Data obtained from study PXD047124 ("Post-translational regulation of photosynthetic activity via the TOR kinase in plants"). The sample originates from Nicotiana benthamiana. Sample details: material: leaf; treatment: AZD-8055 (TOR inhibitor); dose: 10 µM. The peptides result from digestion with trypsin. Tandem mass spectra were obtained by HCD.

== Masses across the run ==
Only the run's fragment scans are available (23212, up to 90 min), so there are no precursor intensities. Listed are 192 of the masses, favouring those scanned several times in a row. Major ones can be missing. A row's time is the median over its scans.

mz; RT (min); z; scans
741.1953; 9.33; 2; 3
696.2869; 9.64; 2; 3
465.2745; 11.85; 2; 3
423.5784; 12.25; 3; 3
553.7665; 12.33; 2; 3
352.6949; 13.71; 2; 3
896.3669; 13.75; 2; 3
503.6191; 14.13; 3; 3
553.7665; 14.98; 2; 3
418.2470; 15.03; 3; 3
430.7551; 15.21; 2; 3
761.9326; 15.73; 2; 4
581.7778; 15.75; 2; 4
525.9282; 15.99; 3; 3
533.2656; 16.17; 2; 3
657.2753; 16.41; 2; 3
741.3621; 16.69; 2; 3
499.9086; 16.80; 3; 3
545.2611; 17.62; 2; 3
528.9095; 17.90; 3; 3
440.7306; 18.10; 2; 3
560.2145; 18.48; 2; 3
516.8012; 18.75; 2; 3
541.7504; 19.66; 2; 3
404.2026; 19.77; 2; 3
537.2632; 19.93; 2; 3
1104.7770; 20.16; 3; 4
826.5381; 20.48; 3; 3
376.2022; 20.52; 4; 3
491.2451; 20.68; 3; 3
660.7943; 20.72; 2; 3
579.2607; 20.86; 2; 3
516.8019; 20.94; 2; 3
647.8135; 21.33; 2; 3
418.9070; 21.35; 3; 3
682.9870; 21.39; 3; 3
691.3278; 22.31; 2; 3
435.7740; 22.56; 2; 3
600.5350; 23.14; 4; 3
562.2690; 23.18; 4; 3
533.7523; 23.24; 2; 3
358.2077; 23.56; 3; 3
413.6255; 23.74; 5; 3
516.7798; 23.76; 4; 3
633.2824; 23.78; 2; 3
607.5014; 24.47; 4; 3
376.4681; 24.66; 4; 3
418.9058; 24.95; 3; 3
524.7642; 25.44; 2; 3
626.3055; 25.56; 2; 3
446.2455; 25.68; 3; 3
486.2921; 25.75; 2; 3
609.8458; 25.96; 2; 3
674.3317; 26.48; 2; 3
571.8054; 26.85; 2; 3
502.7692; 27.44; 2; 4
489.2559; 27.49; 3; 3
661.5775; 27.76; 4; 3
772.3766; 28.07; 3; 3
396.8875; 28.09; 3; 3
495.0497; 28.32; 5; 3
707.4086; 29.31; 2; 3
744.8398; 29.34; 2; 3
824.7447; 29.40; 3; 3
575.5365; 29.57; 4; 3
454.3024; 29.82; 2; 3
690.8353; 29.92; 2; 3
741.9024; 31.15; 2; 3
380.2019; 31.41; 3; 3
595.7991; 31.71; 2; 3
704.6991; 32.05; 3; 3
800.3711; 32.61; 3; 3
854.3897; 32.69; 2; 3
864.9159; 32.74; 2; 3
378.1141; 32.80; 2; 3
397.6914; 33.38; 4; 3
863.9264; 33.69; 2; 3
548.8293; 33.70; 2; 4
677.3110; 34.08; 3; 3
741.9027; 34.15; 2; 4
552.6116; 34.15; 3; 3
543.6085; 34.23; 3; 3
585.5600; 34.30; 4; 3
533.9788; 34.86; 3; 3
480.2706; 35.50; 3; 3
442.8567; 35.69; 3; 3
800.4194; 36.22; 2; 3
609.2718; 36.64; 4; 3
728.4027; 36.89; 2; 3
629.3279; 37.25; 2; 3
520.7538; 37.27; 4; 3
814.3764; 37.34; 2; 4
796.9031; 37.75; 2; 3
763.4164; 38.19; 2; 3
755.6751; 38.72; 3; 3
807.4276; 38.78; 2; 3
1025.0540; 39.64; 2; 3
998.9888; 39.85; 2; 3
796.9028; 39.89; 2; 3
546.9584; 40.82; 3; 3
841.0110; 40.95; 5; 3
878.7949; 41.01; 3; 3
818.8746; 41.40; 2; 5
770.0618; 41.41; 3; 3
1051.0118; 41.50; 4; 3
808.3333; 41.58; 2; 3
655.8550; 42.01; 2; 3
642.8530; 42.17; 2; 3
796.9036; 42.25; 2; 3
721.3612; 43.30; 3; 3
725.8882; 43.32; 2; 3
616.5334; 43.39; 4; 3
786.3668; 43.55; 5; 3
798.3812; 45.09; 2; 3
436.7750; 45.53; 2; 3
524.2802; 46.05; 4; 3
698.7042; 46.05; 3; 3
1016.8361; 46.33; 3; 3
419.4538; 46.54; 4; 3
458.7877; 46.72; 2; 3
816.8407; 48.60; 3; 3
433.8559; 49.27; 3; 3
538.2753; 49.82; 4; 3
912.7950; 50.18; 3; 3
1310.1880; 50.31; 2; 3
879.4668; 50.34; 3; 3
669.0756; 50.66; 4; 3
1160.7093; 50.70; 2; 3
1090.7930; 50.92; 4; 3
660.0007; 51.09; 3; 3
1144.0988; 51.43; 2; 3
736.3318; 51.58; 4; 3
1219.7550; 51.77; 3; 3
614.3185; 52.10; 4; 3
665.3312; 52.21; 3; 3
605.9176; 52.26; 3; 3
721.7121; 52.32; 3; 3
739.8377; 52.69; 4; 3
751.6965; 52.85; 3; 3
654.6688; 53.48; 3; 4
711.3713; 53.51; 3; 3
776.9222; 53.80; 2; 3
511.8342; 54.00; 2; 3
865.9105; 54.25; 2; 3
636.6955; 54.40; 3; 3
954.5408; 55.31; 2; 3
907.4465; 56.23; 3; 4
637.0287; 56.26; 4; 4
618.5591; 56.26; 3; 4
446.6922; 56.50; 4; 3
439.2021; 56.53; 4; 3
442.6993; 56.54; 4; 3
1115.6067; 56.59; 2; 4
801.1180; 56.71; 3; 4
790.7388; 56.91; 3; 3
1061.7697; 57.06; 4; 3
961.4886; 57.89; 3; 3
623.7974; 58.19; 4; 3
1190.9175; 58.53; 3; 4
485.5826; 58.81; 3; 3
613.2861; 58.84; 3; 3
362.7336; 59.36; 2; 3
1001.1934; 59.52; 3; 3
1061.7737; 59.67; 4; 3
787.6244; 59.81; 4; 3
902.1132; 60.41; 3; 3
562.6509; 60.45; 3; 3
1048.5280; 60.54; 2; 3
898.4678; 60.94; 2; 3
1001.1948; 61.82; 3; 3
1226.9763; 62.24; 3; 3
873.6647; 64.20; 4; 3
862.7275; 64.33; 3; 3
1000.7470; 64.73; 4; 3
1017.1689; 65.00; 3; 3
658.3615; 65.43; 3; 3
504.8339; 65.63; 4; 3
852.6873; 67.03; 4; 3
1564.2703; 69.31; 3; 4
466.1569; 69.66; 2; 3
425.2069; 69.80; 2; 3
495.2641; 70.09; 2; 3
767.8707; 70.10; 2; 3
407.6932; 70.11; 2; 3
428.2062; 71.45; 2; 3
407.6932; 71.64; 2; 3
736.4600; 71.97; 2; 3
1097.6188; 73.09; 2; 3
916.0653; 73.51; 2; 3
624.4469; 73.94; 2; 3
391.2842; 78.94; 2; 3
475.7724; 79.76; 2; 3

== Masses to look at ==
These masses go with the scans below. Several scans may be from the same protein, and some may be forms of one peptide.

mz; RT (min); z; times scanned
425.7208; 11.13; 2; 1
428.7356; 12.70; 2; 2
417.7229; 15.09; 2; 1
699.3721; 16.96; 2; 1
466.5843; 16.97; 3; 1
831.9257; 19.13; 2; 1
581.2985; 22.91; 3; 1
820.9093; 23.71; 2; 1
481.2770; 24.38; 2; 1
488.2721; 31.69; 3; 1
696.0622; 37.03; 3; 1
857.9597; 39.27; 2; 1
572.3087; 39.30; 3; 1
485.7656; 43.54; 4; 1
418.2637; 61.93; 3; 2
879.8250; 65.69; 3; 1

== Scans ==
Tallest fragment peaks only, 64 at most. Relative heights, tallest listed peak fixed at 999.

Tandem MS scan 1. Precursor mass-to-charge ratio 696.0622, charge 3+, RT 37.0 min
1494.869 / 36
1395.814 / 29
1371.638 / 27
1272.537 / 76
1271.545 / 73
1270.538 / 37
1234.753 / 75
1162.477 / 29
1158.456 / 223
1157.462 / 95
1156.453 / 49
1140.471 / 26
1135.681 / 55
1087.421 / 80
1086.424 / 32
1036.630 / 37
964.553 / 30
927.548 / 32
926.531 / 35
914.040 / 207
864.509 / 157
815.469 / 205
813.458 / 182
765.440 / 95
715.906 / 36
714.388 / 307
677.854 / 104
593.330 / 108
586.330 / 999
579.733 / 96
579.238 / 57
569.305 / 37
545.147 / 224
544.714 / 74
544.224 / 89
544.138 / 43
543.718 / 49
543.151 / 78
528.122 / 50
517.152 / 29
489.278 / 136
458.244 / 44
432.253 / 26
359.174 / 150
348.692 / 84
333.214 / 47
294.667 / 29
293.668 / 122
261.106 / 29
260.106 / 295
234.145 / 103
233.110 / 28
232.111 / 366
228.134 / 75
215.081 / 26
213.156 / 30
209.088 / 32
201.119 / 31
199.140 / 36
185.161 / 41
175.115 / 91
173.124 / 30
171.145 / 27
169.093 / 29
Fragment annotation: y2 +SK = 234.15; y3 +V = 333.21; y5 +PY = 593.33; y13²⁺ = 715.91; y14²⁺ +V = 765.44; y16²⁺ +VV = 864.51; y17²⁺ +V = 914.04; b2 +C(cam)V = 260.11; b3 +V = 359.17; b4 +V = 458.24; a2 = 232.11
Candidate: C(cam)VVVVVSGRPVVLEPYVSK
Chance of being right: 90%
Protein: Lysosomal beta glucosidase-like (LOC104234444, A0A1U7X9H3, Nicotiana sylvestris)

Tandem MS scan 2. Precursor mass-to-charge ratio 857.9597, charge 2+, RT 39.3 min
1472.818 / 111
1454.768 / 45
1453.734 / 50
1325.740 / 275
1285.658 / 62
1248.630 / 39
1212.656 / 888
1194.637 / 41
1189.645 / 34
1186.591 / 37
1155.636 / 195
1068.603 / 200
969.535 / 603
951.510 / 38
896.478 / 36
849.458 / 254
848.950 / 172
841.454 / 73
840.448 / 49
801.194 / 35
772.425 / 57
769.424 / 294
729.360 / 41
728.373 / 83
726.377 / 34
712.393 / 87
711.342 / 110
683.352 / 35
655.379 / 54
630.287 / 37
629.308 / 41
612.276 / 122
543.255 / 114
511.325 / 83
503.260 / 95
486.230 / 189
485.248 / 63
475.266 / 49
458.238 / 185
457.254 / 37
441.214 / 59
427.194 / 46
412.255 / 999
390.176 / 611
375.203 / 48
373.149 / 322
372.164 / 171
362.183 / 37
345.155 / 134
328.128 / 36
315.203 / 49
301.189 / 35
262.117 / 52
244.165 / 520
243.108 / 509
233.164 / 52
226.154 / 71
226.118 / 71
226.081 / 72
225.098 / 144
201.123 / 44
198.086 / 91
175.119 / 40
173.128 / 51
Fragment annotation: y2 +PK = 244.17; y3 +A = 315.20; y4 +P = 412.26; y5 +V = 511.33; y7 +GS = 655.38; y8 +G = 712.39; y9 +G = 769.42; y11 +LS = 969.54; y12 +V = 1068.60; y13 +S = 1155.64; y14 +G = 1212.66; y15 +I = 1325.74; y16 +F = 1472.82; b2 +QN = 243.11; b3 +F = 390.18; b4 +I = 503.26; y2-H2O = 226.15; y14-H2O = 1194.64; b2-H2O = 225.10; b2-NH3 = 226.08; b3-H2O = 372.16; b3-NH3 = 373.15; b4-H2O = 485.25; b4-NH3 = 486.23; b5-NH3 = 543.26; b6-H2O = 629.31; b6-NH3 = 630.29; b7-H2O = 728.37; b7-NH3 = 729.36; b8-H2O = 841.45; b13-H2O = 1186.59; b14-H2O = 1285.66; b16-H2O = 1453.73; a3 = 362.18; a4 = 475.27; precursor-H2O²⁺ = 848.95; int. LS-CO = 173.13; int. LS = 201.12; int. NF = 262.12; int. NFI = 375.20; precursor-H2O²⁺+i = 849.46
Candidate: QNFIGSVLSGGGSVPAPK
Chance of being right: 99%
Protein: Lysosomal beta glucosidase-like (LOC104234444, A0A1U7X9H3, Nicotiana sylvestris)

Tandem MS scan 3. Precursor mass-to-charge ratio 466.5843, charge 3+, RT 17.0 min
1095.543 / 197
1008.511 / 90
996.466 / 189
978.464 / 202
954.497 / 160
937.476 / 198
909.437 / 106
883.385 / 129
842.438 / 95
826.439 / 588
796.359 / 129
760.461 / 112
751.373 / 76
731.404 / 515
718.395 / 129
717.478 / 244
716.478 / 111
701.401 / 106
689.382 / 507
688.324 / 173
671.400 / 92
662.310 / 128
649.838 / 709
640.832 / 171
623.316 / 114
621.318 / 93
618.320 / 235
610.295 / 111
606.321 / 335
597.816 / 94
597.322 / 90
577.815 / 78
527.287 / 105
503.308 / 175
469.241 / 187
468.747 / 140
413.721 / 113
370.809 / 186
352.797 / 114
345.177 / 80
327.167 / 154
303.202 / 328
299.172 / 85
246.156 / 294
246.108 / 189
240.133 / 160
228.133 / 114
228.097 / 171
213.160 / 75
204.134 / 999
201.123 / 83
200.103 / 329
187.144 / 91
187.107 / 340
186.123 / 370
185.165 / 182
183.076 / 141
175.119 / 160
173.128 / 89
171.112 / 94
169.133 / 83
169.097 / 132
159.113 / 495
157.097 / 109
Fragment annotation: y2 +GK = 204.13; y3 +V = 303.20; y7 = 689.38; y8 +H = 826.44; y8²⁺ = 413.72; y9 +Q = 954.50; y10²⁺ +V = 527.29; y11²⁺ +T = 577.82; y12²⁺ +G = 606.32; y13²⁺ +S = 649.84; b2 +VS = 187.11; b4 +GT = 345.18; b11 = 1095.54; y2-H2O = 186.12; y9-NH3 = 937.48; y9-H2O²⁺ = 468.75; y9-NH3²⁺ = 469.24; y12-H2O²⁺ = 597.32; y13-H2O²⁺ = 640.83; b2-H2O = 169.10; b4-H2O = 327.17; a2 = 159.11; int. VG = 157.10; int. TV-CO = 173.13; int. LV-CO = 185.17; int. TV = 201.12; int. LV = 213.16; int. SGT-H2O = 228.10; int. VQ = 228.13; int. SGT = 246.11
Candidate: VSGTVQHGESLVGK
Chance of being right: 99%
Protein: Neurofilament heavy polypeptide isoform X1 (LOC104245078, A0A1U7Y487, Nicotiana sylvestris)

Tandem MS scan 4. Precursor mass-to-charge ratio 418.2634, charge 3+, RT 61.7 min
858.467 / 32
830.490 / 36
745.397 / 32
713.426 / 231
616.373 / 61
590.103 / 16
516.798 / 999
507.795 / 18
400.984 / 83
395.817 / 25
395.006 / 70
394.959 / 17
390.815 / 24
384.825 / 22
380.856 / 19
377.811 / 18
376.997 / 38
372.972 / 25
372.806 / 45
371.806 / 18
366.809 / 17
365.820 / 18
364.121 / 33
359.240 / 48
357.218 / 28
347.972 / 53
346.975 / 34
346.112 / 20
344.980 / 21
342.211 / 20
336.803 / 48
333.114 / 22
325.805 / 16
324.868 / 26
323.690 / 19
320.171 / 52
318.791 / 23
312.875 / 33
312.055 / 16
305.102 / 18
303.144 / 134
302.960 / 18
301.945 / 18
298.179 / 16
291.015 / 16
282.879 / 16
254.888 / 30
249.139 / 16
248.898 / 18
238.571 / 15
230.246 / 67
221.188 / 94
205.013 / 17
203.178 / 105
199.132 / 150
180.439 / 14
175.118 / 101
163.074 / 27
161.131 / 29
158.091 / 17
Fragment annotation: none made
Candidate: unknown

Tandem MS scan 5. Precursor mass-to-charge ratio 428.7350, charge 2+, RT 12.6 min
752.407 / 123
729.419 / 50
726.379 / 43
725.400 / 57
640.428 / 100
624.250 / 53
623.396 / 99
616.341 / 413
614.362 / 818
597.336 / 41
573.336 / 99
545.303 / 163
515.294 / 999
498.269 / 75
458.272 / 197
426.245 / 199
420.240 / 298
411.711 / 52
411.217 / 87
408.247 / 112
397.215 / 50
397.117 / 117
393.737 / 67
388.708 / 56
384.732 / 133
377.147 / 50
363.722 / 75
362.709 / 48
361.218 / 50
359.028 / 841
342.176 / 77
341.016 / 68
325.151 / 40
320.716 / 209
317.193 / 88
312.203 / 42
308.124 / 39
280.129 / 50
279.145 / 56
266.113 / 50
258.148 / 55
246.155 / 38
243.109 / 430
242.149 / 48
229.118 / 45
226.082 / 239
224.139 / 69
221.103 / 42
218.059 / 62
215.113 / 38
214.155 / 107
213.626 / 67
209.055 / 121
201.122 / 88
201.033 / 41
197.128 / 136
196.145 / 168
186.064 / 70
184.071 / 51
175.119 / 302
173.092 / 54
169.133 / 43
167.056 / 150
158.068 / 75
Fragment annotation: y1 +R = 175.12; y3 +SV = 361.22; y4 +P = 458.27; y5 +G = 515.29; y5²⁺ = 258.15; y6 +V = 614.36; b2 +NQ = 243.11; b3 +V = 342.18; y5-NH3 = 498.27; y6-NH3 = 597.34; y7-NH3 = 725.40; y7-H2O²⁺ = 362.71; b2-NH3 = 226.08; b3-NH3 = 325.15; a2 = 215.11
Candidate: NQVGPSVR
Chance of being right: 99%
Protein: Neurofilament heavy polypeptide isoform X1 (LOC104245078, A0A1U7Y487, Nicotiana sylvestris)

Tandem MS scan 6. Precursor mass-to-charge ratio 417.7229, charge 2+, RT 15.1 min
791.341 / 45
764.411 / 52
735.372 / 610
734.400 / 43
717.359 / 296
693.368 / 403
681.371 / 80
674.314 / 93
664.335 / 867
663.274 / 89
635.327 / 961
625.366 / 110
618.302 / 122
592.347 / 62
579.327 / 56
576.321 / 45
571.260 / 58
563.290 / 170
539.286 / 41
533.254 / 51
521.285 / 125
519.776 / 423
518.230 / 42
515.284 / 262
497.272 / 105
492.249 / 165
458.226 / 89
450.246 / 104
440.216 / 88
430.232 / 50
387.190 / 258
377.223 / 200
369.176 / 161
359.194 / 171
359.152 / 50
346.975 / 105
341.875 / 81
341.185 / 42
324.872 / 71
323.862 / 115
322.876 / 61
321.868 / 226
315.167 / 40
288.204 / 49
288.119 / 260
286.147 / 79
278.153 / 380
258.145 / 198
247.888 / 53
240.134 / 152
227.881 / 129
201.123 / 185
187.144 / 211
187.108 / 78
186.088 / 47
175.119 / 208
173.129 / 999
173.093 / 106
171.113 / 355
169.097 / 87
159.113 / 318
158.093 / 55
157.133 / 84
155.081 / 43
Fragment annotation: y2 +MK = 278.15; y3 +V = 377.22; y4 +D = 492.25; y5 +A = 563.29; y6 +T = 664.34; y7 +A = 735.37; b2 +VA = 171.11; b5 +TAD = 458.23; y7-H2O = 717.36; b5-H2O = 440.22; b6-H2O = 539.29; a5 = 430.23; int. TAD = 288.12; int. TADV = 387.19
Candidate: VATADVMK
Chance of being right: 99%
Protein: Lysosomal beta glucosidase-like (LOC104234444, A0A1U7X9H3, Nicotiana sylvestris)

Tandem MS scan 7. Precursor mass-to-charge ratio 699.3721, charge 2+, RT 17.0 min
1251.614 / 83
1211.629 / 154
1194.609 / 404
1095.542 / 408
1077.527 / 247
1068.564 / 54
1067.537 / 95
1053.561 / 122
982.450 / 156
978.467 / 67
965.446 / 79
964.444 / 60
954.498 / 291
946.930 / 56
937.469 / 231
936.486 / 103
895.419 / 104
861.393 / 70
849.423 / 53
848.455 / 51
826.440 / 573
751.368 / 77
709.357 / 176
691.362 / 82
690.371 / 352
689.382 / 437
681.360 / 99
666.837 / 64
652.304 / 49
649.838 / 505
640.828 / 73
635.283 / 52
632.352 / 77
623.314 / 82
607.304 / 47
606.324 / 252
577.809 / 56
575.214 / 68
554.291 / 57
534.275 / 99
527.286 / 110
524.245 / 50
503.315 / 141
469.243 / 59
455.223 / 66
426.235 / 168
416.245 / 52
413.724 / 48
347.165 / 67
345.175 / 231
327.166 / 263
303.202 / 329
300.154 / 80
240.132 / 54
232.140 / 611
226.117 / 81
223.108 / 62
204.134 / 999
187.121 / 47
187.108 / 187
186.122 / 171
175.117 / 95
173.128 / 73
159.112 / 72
The same neutral mass as scan 3, at another charge and at about the same time. Shared peaks include that scan's y7, y8, y8²⁺, y9, y10²⁺, y11²⁺, y12²⁺ and y13²⁺.
Fragment annotation: y2 +GK = 204.13; y3 +V = 303.20; y5 +SL = 503.32; y6 +E = 632.35; y7 +G = 689.38; y8 +H = 826.44; y8²⁺ = 413.72; y9 +Q = 954.50; y10 +V = 1053.56; y10²⁺ = 527.29; y11²⁺ +T = 577.81; y12 +G = 1211.63; y12²⁺ = 606.32; y13²⁺ +S = 649.84; b2 +VS = 187.11; b4 +GT = 345.18; b7 +VQH = 709.36; b9 +GE = 895.42; b10 +S = 982.45; b11 +L = 1095.54; b12 +V = 1194.61; b13 +G = 1251.61; y2-H2O = 186.12; y9-H2O = 936.49; y9-NH3 = 937.47; y9-NH3²⁺ = 469.24; y13-H2O²⁺ = 640.83; b3-H2O = 226.12; b4-H2O = 327.17; b5-H2O = 426.24; b6-H2O = 554.29; b7-H2O = 691.36; b10-H2O = 964.44; b10-NH3 = 965.45; b11-H2O = 1077.53; a2 = 159.11; precursor-H2O²⁺ = 690.37
Candidate: VSGTVQHGESLVGK
Chance of being right: 99%
Protein: Neurofilament heavy polypeptide isoform X1 (LOC104245078, A0A1U7Y487, Nicotiana sylvestris)

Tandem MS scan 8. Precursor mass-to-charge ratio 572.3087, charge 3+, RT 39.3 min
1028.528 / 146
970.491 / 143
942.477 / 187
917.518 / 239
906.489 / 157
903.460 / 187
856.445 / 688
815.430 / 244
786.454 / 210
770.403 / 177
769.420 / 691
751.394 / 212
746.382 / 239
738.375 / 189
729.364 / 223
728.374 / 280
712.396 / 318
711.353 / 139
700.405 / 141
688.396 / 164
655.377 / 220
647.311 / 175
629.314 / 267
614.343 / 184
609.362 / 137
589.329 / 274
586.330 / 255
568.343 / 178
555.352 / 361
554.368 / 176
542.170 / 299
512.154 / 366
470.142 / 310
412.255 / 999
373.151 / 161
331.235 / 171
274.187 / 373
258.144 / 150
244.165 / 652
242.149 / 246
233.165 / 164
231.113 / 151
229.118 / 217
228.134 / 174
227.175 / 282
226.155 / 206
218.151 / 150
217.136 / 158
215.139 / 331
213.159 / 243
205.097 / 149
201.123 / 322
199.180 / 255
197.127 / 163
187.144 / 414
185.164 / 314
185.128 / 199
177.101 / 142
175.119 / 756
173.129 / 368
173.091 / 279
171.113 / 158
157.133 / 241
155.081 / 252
Same neutral mass as scan 2, at another charge and at about the same time. Recurring here: that scan's y2, y4, y7, y8 and y9.
Fragment annotation: y2 +PK = 244.17; y4 +PA = 412.26; y7 +GSV = 655.38; y8 +G = 712.40; y9 +G = 769.42; y10 +S = 856.45; b6 = 647.31; b7 +V = 746.38; y2-H2O = 226.16; b3-NH3 = 373.15; b7-H2O = 728.37; b7-NH3 = 729.36; int. IGS = 258.14
Candidate: QNFIGSVLSGGGSVPAPK
Chance of being right: 90%
Protein: Lysosomal beta glucosidase-like (LOC104234444, A0A1U7X9H3, Nicotiana sylvestris)

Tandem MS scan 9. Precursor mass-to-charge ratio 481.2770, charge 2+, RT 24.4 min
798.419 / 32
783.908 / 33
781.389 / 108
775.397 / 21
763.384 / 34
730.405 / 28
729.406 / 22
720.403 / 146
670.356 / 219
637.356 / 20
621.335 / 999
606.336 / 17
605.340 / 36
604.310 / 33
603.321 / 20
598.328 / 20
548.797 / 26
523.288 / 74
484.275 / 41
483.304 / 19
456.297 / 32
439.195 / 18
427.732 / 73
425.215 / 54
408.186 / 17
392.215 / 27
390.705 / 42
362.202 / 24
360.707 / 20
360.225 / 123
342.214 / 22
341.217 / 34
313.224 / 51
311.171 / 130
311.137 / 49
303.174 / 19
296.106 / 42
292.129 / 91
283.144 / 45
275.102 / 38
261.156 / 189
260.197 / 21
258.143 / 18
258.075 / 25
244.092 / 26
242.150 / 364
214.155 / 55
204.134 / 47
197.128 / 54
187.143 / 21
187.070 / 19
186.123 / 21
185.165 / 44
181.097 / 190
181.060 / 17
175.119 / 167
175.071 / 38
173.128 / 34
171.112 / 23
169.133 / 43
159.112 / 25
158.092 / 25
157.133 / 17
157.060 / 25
Fragment annotation: y1 +R = 175.12; y3 +SY = 425.22; y5 +PV = 621.34; y5²⁺ = 311.17; y6 +V = 720.40; y6²⁺ = 360.71; b3 +AGI = 242.15; b4 +V = 341.22; y1-NH3 = 158.09; y3-NH3 = 408.19; y5-H2O = 603.32; y5-NH3 = 604.31; a3 = 214.16; a4 = 313.22; int. VP-CO = 169.13; int. GI = 171.11; int. VP = 197.13
Candidate: AGIVPVSYR
Chance of being right: 95%
Protein: Expansin (LOC107765424, A0A1S3XHV4, Nicotiana tabacum)

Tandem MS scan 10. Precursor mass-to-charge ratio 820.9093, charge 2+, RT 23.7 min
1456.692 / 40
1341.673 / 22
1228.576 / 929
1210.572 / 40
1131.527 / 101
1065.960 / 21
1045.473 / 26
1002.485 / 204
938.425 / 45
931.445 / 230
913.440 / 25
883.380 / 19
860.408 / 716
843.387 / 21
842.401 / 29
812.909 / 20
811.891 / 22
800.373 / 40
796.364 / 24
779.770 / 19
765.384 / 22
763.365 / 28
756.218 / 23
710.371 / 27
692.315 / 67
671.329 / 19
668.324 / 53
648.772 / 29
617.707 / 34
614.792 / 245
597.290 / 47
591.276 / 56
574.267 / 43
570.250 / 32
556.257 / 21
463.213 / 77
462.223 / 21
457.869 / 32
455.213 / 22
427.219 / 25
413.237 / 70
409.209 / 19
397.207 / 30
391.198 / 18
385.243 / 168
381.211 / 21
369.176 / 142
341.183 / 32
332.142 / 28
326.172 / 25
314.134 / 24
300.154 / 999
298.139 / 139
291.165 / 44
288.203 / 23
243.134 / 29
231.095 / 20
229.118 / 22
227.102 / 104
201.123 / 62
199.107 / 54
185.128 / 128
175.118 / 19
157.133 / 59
Fragment annotation: y3 +GSK = 291.17; y5 +GD = 463.21; y6 +Q = 591.28; y7 +T = 692.32; y8 +A = 763.37; y9 +P = 860.41; y10 +A = 931.45; y11 +A = 1002.49; y12 +E = 1131.53; y13 +P = 1228.58; y13²⁺ = 614.79; y14 +L = 1341.67; y14²⁺ = 671.33; y15 +D = 1456.69; b2 +LA = 185.13; b3 +D = 300.15; b4 +L = 413.24; b7 +PEA = 710.37; y9-H2O = 842.40; y9-NH3 = 843.39; y10-H2O = 913.44; y13-H2O = 1210.57; a2 = 157.13; a4 = 385.24; int. PE-CO = 199.11; int. DL-CO = 201.12; int. PE = 227.10; int. DL = 229.12; int. PEA = 298.14; int. DLP = 326.17; int. APAT = 341.18; int. PEAA = 369.18; int. ADLP = 397.21; int. DLPE = 455.21; int. PATQGD = 570.25
Candidate: LADLPEAAPATQGDGSK
Chance of being right: 99%
Protein: Neurofilament heavy polypeptide isoform X1 (LOC104245078, A0A1U7Y487, Nicotiana sylvestris)

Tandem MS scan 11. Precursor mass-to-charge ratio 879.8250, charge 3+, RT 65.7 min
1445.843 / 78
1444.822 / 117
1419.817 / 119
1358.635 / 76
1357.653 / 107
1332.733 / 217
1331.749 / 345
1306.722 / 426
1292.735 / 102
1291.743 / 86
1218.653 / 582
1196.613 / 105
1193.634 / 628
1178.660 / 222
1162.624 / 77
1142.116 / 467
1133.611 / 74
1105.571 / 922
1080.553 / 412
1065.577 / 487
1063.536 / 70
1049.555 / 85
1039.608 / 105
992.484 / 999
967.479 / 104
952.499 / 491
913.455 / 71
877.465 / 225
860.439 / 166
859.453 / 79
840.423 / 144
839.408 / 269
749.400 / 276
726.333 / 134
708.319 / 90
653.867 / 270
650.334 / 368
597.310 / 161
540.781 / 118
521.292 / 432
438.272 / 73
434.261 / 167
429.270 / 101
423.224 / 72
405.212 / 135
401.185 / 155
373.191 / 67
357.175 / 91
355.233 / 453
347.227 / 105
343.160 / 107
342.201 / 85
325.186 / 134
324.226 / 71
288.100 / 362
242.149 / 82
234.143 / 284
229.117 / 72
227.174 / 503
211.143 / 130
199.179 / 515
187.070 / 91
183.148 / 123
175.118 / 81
Fragment annotation: y2 +SK = 234.14; y3 +L = 347.23; y4 +S = 434.26; y5 +S = 521.29; y6 +E = 650.33; y7 +V = 749.40; y8 +Q = 877.47; y9 +D = 992.48; y10 +L = 1105.57; y11 +L = 1218.65; y12 +I = 1331.75; y13 +I = 1444.82; y21²⁺ = 1142.12; b2 +LL = 227.17; b3 +Q = 355.23; b10 = 1080.55; b11 +L = 1193.63; b12 +I = 1306.72; b13 +I = 1419.82; y8-H2O = 859.45; y8-NH3 = 860.44; y21-NH3²⁺ = 1133.61; b10-NH3 = 1063.54; a2 = 199.18; int. LD = 229.12; int. LQ = 242.15; int. LLD = 342.20; int. DQV = 343.16; int. LDQ = 357.18
Candidate: LLQPPSSLDELIILLDQVESSLSK
Chance of being right: 99%
Protein: a variant or close relative of Neurofilament heavy polypeptide isoform X1 (LOC104245078, A0A1U7Y487, Nicotiana sylvestris)

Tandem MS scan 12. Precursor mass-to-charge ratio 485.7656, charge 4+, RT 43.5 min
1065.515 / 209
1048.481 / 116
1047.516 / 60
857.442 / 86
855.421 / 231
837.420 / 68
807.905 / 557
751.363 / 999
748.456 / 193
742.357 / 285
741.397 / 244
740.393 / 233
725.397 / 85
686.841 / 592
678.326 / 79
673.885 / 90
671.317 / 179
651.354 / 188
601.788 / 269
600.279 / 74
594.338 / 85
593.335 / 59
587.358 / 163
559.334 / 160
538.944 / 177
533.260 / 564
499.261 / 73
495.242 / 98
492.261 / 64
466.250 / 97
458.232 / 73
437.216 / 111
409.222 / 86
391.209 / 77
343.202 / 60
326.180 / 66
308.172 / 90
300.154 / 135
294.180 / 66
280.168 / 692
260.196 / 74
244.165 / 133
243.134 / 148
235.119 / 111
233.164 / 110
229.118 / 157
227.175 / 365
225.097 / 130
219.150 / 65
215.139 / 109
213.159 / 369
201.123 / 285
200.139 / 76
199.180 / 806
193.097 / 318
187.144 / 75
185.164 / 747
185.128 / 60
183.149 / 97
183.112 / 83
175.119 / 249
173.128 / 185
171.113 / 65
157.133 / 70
Fragment annotation: y1 +R = 175.12; y4 +ERV = 559.33; y4²⁺ = 280.17; y6 +YD = 837.42; y8 +PM = 1065.52; y8²⁺ = 533.26; y9²⁺ +H = 601.79; y11²⁺ +GL = 686.84; y11³⁺ = 458.23; y12²⁺ +E = 751.36; y13²⁺ +I = 807.91; y13³⁺ = 538.94; y14²⁺ +V = 857.44; b2 +IL = 227.18; y8-NH3 = 1048.48; y11-NH3²⁺ = 678.33; y12-H2O²⁺ = 742.36; a2 = 199.18; int. GL = 171.11; int. LV-CO = 185.16; int. LV = 213.16; int. IE-CO = 215.14; int. HP = 235.12; int. IE = 243.13; int. IEG = 300.15; int. GLH = 308.17; int. EGLH = 437.22
Candidate: ILVIEGLHPMYDERVR
Chance of being right: 85%
Also possible: something unlisted (prob. 15%)

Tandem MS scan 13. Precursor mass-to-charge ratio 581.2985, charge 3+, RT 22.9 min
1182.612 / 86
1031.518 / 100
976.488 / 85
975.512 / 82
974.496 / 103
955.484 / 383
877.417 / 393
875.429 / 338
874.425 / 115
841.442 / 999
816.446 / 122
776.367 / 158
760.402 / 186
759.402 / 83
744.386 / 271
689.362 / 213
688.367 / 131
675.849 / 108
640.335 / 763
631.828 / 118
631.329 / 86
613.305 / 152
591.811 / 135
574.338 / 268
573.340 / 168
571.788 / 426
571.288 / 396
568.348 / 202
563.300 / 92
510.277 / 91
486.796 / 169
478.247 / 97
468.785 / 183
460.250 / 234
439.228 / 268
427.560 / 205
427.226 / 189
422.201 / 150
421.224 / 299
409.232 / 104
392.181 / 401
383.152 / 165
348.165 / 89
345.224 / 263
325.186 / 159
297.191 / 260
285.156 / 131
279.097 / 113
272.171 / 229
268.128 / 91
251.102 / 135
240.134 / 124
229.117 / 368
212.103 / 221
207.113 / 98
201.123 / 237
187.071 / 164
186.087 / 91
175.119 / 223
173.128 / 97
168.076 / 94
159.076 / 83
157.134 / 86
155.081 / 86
Fragment annotation: y1 +R = 175.12; y2 +P = 272.17; y3 +H = 409.23; y4 +T = 510.28; y6 +PH = 744.39; y7 +P = 841.44; y7²⁺ = 421.22; y8 +N = 955.48; y8²⁺ = 478.25; y10²⁺ +GI = 563.30; y11 +G = 1182.61; y11²⁺ = 591.81; y12²⁺ +P = 640.34; y13²⁺ +A = 675.85; b2 +ID = 229.12; b3 +Y = 392.18; y12-H2O²⁺ = 631.33; y12-NH3²⁺ = 631.83; a2 = 201.12; int. PGG = 212.10; int. GIN = 285.16; int. INP = 325.19; int. PGGIN = 439.23
Candidate: IDYAPGGINPPHTHPR
Chance of being right: 99%
Protein: Germin-like protein (LOC104240942, A0A1U7XWZ0, Nicotiana sylvestris)

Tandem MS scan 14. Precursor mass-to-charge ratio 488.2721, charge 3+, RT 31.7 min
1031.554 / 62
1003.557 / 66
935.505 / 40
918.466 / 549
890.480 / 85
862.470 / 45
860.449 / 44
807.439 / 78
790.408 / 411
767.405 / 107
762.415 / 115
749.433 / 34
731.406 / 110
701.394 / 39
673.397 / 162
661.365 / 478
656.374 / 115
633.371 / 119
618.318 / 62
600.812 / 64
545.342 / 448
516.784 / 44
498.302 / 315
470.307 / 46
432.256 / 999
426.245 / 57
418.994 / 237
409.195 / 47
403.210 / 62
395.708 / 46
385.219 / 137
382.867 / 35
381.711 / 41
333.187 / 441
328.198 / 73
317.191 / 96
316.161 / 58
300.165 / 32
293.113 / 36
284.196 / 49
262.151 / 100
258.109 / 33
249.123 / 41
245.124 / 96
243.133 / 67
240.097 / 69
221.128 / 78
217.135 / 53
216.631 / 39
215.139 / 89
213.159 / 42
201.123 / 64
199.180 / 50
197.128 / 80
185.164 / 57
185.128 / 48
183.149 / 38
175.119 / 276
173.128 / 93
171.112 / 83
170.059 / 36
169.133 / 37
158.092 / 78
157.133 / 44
Fragment annotation: y1 +R = 175.12; y2 +S = 262.15; y3 +A = 333.19; y4 +V = 432.26; y4²⁺ = 216.63; y5 +I = 545.34; y6 +Q = 673.40; b3 +IRD = 385.22; b4 +L = 498.30; b5 +Y = 661.37; b6 +E = 790.41; b6²⁺ = 395.71; b7 +Q = 918.47; b8 +I = 1031.55; y1-NH3 = 158.09; y2-NH3 = 245.12; y3-NH3 = 316.16; y6-NH3 = 656.37; y6-H2O²⁺ = 328.20; a4 = 470.31; a5 = 633.37; a6 = 762.42; a8 = 1003.56; int. VA = 171.11; int. IV-CO = 185.16; int. IV = 213.16; int. EQ-H2O = 240.10; int. EQ = 258.11; int. IVA = 284.20; int. YE = 293.11
Candidate: IRDLYEQIVASR
Chance of being right: 99%
Protein: Phosphoribulokinase (LOC107761746, A0A1S3X711, Nicotiana tabacum)

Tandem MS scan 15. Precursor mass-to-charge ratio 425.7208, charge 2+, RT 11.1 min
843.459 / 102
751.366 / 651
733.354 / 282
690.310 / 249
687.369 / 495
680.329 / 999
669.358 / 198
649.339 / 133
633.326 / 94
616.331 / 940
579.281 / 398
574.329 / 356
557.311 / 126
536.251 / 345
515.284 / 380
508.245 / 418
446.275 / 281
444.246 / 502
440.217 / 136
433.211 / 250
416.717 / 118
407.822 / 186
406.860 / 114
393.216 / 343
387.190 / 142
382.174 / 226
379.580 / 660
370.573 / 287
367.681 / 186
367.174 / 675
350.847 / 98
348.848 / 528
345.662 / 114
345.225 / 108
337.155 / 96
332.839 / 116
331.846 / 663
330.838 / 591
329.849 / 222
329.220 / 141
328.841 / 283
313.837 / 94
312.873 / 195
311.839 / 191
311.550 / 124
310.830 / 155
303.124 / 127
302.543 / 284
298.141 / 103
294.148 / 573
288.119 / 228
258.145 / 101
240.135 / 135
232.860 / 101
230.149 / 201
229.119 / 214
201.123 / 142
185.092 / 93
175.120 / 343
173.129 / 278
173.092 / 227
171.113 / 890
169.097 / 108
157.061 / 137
Compared with scan 6, the neutral mass is about 16.00 Da heavier. The peaks in common include scan 6's b2. Shifted by that mass: scan 6's y2 to 294.15, y3 to 393.22, y4 to 508.25, y5 to 579.28, y6 to 680.33.
Fragment annotation: y2 +M(ox)K = 294.15; y3 +V = 393.22; y4 +D = 508.25; y5 +A = 579.28; y6 +T = 680.33; y7 +A = 751.37; b2 +VA = 171.11; y2-CH4SO = 230.15; y3-CH4SO = 329.22; y4-CH4SO = 444.25; y5-CH4SO = 515.28; y6-CH4SO = 616.33; y7-CH4SO = 687.37; y7-H2O = 733.35; b5-H2O = 440.22; precursor-H2O²⁺ = 416.72; int. TAD = 288.12; int. TADV = 387.19
Candidate: VATADVM(ox)K
Chance of being right: 99%
Protein: Lysosomal beta glucosidase-like (LOC104234444, A0A1U7X9H3, Nicotiana sylvestris)

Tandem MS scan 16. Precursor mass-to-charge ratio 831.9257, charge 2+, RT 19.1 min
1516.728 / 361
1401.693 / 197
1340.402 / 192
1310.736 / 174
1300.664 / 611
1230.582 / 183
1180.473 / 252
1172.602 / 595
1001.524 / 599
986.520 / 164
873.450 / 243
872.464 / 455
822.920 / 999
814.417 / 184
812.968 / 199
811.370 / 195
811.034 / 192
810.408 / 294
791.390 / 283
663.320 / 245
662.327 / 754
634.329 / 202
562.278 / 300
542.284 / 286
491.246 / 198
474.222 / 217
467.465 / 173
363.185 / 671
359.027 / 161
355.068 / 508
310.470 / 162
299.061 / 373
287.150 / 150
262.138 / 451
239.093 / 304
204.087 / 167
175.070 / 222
Fragment annotation: y2 +DK = 262.14; y3 +T = 363.19; y4 +Q = 491.25; y5 +A = 562.28; y8 +GTA = 791.39; y10 +PL = 1001.52; b5 = 662.33; b7 +PL = 872.46; b11 = 1172.60; b12 +Q = 1300.66; b13 +T = 1401.69; b14 +D = 1516.73; y4-NH3 = 474.22; b2-NH3 = 287.15; b10-H2O²⁺ = 542.28; a5 = 634.33; precursor-H2O²⁺ = 822.92
Candidate: FRETQPLGTAAQTDK
Chance of being right: 99%
Protein: Aquaporin PIP1-5 (LOC104229197, A0A1U7WNC6, Nicotiana sylvestris)

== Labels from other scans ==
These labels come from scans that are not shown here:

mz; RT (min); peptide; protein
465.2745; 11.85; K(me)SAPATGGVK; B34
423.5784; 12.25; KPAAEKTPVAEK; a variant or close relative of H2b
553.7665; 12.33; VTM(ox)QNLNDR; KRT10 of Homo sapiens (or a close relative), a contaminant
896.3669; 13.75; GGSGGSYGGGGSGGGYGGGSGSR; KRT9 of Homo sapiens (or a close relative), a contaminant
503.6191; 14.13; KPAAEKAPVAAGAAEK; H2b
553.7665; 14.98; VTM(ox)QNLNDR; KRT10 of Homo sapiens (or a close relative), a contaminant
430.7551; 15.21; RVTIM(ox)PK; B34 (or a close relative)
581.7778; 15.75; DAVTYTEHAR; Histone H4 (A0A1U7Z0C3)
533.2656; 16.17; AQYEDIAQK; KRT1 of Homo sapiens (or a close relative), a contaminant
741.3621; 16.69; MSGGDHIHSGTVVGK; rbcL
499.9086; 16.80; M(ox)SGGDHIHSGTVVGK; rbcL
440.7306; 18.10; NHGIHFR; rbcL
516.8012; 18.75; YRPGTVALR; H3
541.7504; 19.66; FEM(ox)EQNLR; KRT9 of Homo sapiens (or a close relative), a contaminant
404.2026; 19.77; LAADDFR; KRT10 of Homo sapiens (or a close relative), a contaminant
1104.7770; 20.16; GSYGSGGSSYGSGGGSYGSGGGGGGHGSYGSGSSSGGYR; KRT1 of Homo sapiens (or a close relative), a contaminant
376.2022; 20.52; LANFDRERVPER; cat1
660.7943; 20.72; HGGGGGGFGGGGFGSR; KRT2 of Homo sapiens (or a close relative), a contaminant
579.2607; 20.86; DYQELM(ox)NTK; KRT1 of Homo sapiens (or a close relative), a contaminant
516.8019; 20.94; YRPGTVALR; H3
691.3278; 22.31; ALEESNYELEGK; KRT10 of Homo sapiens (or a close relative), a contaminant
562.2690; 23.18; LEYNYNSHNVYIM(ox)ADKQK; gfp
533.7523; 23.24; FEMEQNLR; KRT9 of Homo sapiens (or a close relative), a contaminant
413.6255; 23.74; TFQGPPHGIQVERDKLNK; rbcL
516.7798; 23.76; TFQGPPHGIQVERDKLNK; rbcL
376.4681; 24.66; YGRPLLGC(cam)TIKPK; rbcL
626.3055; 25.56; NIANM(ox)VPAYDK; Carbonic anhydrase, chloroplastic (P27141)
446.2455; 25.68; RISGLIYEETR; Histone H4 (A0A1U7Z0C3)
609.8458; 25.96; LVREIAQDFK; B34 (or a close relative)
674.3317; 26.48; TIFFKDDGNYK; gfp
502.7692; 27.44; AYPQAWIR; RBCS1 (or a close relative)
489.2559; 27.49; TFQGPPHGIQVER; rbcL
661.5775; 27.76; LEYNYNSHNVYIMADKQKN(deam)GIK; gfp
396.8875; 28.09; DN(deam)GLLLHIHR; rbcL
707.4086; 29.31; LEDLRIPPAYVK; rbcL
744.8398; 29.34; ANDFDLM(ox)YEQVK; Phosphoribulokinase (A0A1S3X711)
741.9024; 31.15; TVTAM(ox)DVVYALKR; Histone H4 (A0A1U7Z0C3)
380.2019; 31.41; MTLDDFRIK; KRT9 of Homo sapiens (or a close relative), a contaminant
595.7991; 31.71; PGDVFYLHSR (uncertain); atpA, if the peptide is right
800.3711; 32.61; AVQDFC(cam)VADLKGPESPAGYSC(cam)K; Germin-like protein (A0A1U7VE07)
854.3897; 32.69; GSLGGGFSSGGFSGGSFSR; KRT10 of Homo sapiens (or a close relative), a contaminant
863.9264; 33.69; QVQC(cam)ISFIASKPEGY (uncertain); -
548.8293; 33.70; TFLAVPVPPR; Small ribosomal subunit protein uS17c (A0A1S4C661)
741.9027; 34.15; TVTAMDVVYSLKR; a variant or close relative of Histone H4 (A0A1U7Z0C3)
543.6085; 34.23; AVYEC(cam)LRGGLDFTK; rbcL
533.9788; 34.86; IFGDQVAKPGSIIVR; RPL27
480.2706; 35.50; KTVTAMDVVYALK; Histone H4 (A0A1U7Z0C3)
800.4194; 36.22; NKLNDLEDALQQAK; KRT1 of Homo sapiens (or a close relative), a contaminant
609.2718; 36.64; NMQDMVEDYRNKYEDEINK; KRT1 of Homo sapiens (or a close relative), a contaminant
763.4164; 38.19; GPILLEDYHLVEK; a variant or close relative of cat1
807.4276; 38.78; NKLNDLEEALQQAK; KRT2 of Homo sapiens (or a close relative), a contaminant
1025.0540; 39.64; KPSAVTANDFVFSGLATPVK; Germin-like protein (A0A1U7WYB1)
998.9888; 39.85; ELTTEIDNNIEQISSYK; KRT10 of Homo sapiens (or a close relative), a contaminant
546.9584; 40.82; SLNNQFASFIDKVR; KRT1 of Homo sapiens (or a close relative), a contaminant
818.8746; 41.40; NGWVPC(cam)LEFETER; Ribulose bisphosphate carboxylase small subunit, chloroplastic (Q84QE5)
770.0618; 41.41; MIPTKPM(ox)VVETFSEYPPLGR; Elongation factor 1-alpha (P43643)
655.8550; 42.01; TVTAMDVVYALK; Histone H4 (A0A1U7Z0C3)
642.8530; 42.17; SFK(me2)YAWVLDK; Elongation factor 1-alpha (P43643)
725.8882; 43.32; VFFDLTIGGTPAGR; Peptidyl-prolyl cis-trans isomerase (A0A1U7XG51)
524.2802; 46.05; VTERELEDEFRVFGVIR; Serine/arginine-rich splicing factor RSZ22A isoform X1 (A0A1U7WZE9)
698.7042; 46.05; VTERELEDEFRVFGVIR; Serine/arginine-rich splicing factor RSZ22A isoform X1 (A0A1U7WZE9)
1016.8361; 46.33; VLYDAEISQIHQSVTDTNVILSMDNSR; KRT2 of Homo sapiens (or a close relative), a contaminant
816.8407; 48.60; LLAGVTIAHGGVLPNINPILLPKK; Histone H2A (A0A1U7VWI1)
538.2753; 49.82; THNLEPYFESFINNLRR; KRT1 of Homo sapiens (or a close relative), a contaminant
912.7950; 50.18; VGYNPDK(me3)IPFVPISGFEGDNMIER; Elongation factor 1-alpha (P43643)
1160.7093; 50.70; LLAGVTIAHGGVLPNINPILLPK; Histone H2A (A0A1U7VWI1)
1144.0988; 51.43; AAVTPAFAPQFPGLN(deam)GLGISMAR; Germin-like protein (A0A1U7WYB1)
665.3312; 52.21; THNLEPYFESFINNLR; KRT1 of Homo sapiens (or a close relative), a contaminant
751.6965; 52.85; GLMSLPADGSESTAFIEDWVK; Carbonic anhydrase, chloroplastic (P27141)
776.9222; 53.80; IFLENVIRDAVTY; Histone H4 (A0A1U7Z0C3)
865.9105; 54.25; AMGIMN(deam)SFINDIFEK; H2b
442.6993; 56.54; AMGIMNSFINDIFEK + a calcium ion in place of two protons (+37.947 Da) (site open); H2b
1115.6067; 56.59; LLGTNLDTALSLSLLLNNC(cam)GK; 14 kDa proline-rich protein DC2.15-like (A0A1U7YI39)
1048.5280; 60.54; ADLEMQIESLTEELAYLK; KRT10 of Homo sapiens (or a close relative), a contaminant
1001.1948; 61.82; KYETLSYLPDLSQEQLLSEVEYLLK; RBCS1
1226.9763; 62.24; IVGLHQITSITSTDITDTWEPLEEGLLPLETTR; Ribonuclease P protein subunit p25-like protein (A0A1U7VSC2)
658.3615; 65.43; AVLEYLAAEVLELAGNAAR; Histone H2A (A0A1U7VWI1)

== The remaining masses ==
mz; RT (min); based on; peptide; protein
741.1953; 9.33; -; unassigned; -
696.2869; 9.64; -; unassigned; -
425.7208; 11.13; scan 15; VATADVM(ox)K; Lysosomal beta glucosidase-like (A0A1U7X9H3)
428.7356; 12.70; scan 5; NQVGPSVR; Neurofilament heavy polypeptide isoform X1 (A0A1U7Y487)
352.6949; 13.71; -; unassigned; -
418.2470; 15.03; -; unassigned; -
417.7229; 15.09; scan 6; VATADVMK; Lysosomal beta glucosidase-like (A0A1U7X9H3)
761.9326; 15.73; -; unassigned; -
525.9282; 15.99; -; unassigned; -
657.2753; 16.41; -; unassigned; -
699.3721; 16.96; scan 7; VSGTVQHGESLVGK; Neurofilament heavy polypeptide isoform X1 (A0A1U7Y487)
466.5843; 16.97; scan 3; VSGTVQHGESLVGK; Neurofilament heavy polypeptide isoform X1 (A0A1U7Y487)
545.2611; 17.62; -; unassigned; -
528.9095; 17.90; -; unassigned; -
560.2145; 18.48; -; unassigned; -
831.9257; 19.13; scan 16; FRETQPLGTAAQTDK; Aquaporin PIP1-5 (A0A1U7WNC6)
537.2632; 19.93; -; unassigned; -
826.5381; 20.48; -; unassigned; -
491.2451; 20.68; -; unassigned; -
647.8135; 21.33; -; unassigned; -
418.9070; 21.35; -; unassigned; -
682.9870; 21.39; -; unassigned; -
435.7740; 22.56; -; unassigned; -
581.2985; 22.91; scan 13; IDYAPGGINPPHTHPR; Germin-like protein (A0A1U7XWZ0)
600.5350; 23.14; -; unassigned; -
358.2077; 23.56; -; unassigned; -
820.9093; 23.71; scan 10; LADLPEAAPATQGDGSK; Neurofilament heavy polypeptide isoform X1 (A0A1U7Y487)
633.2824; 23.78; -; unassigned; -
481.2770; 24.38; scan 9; AGIVPVSYR; Expansin (A0A1S3XHV4)
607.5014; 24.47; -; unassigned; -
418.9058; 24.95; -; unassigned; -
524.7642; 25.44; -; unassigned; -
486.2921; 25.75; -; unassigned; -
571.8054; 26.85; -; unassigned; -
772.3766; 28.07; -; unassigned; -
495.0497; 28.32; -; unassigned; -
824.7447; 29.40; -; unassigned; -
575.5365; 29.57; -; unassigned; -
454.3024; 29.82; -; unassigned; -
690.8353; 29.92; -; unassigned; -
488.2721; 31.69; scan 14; IRDLYEQIVASR; Phosphoribulokinase (A0A1S3X711)
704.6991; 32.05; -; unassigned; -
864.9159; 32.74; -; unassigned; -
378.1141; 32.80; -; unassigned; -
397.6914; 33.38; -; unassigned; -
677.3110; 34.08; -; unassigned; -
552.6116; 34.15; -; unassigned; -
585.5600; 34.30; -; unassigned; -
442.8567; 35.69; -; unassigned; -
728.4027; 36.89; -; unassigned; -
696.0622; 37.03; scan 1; C(cam)VVVVVSGRPVVLEPYVSK; Lysosomal beta glucosidase-like (A0A1U7X9H3)
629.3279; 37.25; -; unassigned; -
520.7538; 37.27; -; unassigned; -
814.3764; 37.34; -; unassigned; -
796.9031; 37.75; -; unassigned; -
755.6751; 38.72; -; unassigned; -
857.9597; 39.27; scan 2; QNFIGSVLSGGGSVPAPK; Lysosomal beta glucosidase-like (A0A1U7X9H3)
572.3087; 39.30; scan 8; QNFIGSVLSGGGSVPAPK; Lysosomal beta glucosidase-like (A0A1U7X9H3)
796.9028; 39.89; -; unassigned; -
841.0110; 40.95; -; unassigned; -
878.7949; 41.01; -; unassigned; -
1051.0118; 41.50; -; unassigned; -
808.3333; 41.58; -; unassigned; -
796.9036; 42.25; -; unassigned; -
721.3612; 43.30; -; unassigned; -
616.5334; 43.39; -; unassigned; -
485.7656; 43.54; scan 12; ILVIEGLHPMYDERVR; -
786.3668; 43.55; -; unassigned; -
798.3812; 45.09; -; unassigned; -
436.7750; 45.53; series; probably a PEG-type polymer or detergent, in a series 44.026 Da apart in neutral mass; -
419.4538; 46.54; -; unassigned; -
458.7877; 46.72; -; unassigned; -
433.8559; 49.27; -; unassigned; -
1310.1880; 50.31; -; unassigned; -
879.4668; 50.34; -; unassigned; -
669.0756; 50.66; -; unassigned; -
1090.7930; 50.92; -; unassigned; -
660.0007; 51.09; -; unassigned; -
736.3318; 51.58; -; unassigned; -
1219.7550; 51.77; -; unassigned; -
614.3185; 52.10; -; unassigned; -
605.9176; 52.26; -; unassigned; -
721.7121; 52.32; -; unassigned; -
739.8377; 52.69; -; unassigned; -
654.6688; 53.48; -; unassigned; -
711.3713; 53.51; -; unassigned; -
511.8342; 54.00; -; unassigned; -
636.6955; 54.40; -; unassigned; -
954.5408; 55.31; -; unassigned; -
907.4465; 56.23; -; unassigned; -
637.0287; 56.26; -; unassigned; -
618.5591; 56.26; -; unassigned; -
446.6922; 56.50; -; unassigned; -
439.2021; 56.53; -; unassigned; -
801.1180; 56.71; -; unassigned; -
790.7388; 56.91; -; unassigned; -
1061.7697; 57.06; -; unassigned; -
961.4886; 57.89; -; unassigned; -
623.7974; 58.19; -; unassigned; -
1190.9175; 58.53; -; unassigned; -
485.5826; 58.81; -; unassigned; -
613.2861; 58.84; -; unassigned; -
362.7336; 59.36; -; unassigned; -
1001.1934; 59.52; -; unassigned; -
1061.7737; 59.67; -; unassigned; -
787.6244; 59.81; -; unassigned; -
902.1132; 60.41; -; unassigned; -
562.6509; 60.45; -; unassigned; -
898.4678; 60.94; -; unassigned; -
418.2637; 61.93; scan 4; unassigned; -
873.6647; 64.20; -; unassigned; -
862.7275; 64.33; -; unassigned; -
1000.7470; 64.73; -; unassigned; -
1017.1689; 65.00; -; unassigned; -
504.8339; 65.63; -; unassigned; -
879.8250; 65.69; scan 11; LLQPPSSLDELIILLDQVESSLSK; a variant or close relative of Neurofilament heavy polypeptide isoform X1 (A0A1U7Y487)
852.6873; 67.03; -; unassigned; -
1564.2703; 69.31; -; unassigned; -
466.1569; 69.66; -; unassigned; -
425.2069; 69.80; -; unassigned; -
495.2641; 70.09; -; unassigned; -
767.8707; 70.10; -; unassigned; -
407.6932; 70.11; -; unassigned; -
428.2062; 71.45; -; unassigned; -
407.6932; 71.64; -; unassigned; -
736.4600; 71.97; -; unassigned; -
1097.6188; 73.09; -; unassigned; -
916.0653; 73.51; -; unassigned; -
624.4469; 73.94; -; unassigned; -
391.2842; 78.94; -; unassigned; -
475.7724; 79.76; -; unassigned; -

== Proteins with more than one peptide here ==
- Scans 1, 2, 6, 8 and 15: 3 peptides of Lysosomal beta glucosidase-like (LOC104234444, A0A1U7X9H3, Nicotiana sylvestris). These scans cover residues 62-87 and 541-559 of its 628 residues.
- Scans 3, 5, 7, 10 and 11: 4 peptides of Neurofilament heavy polypeptide isoform X1 (LOC104245078, A0A1U7Y487, Nicotiana sylvestris) or of its close relatives.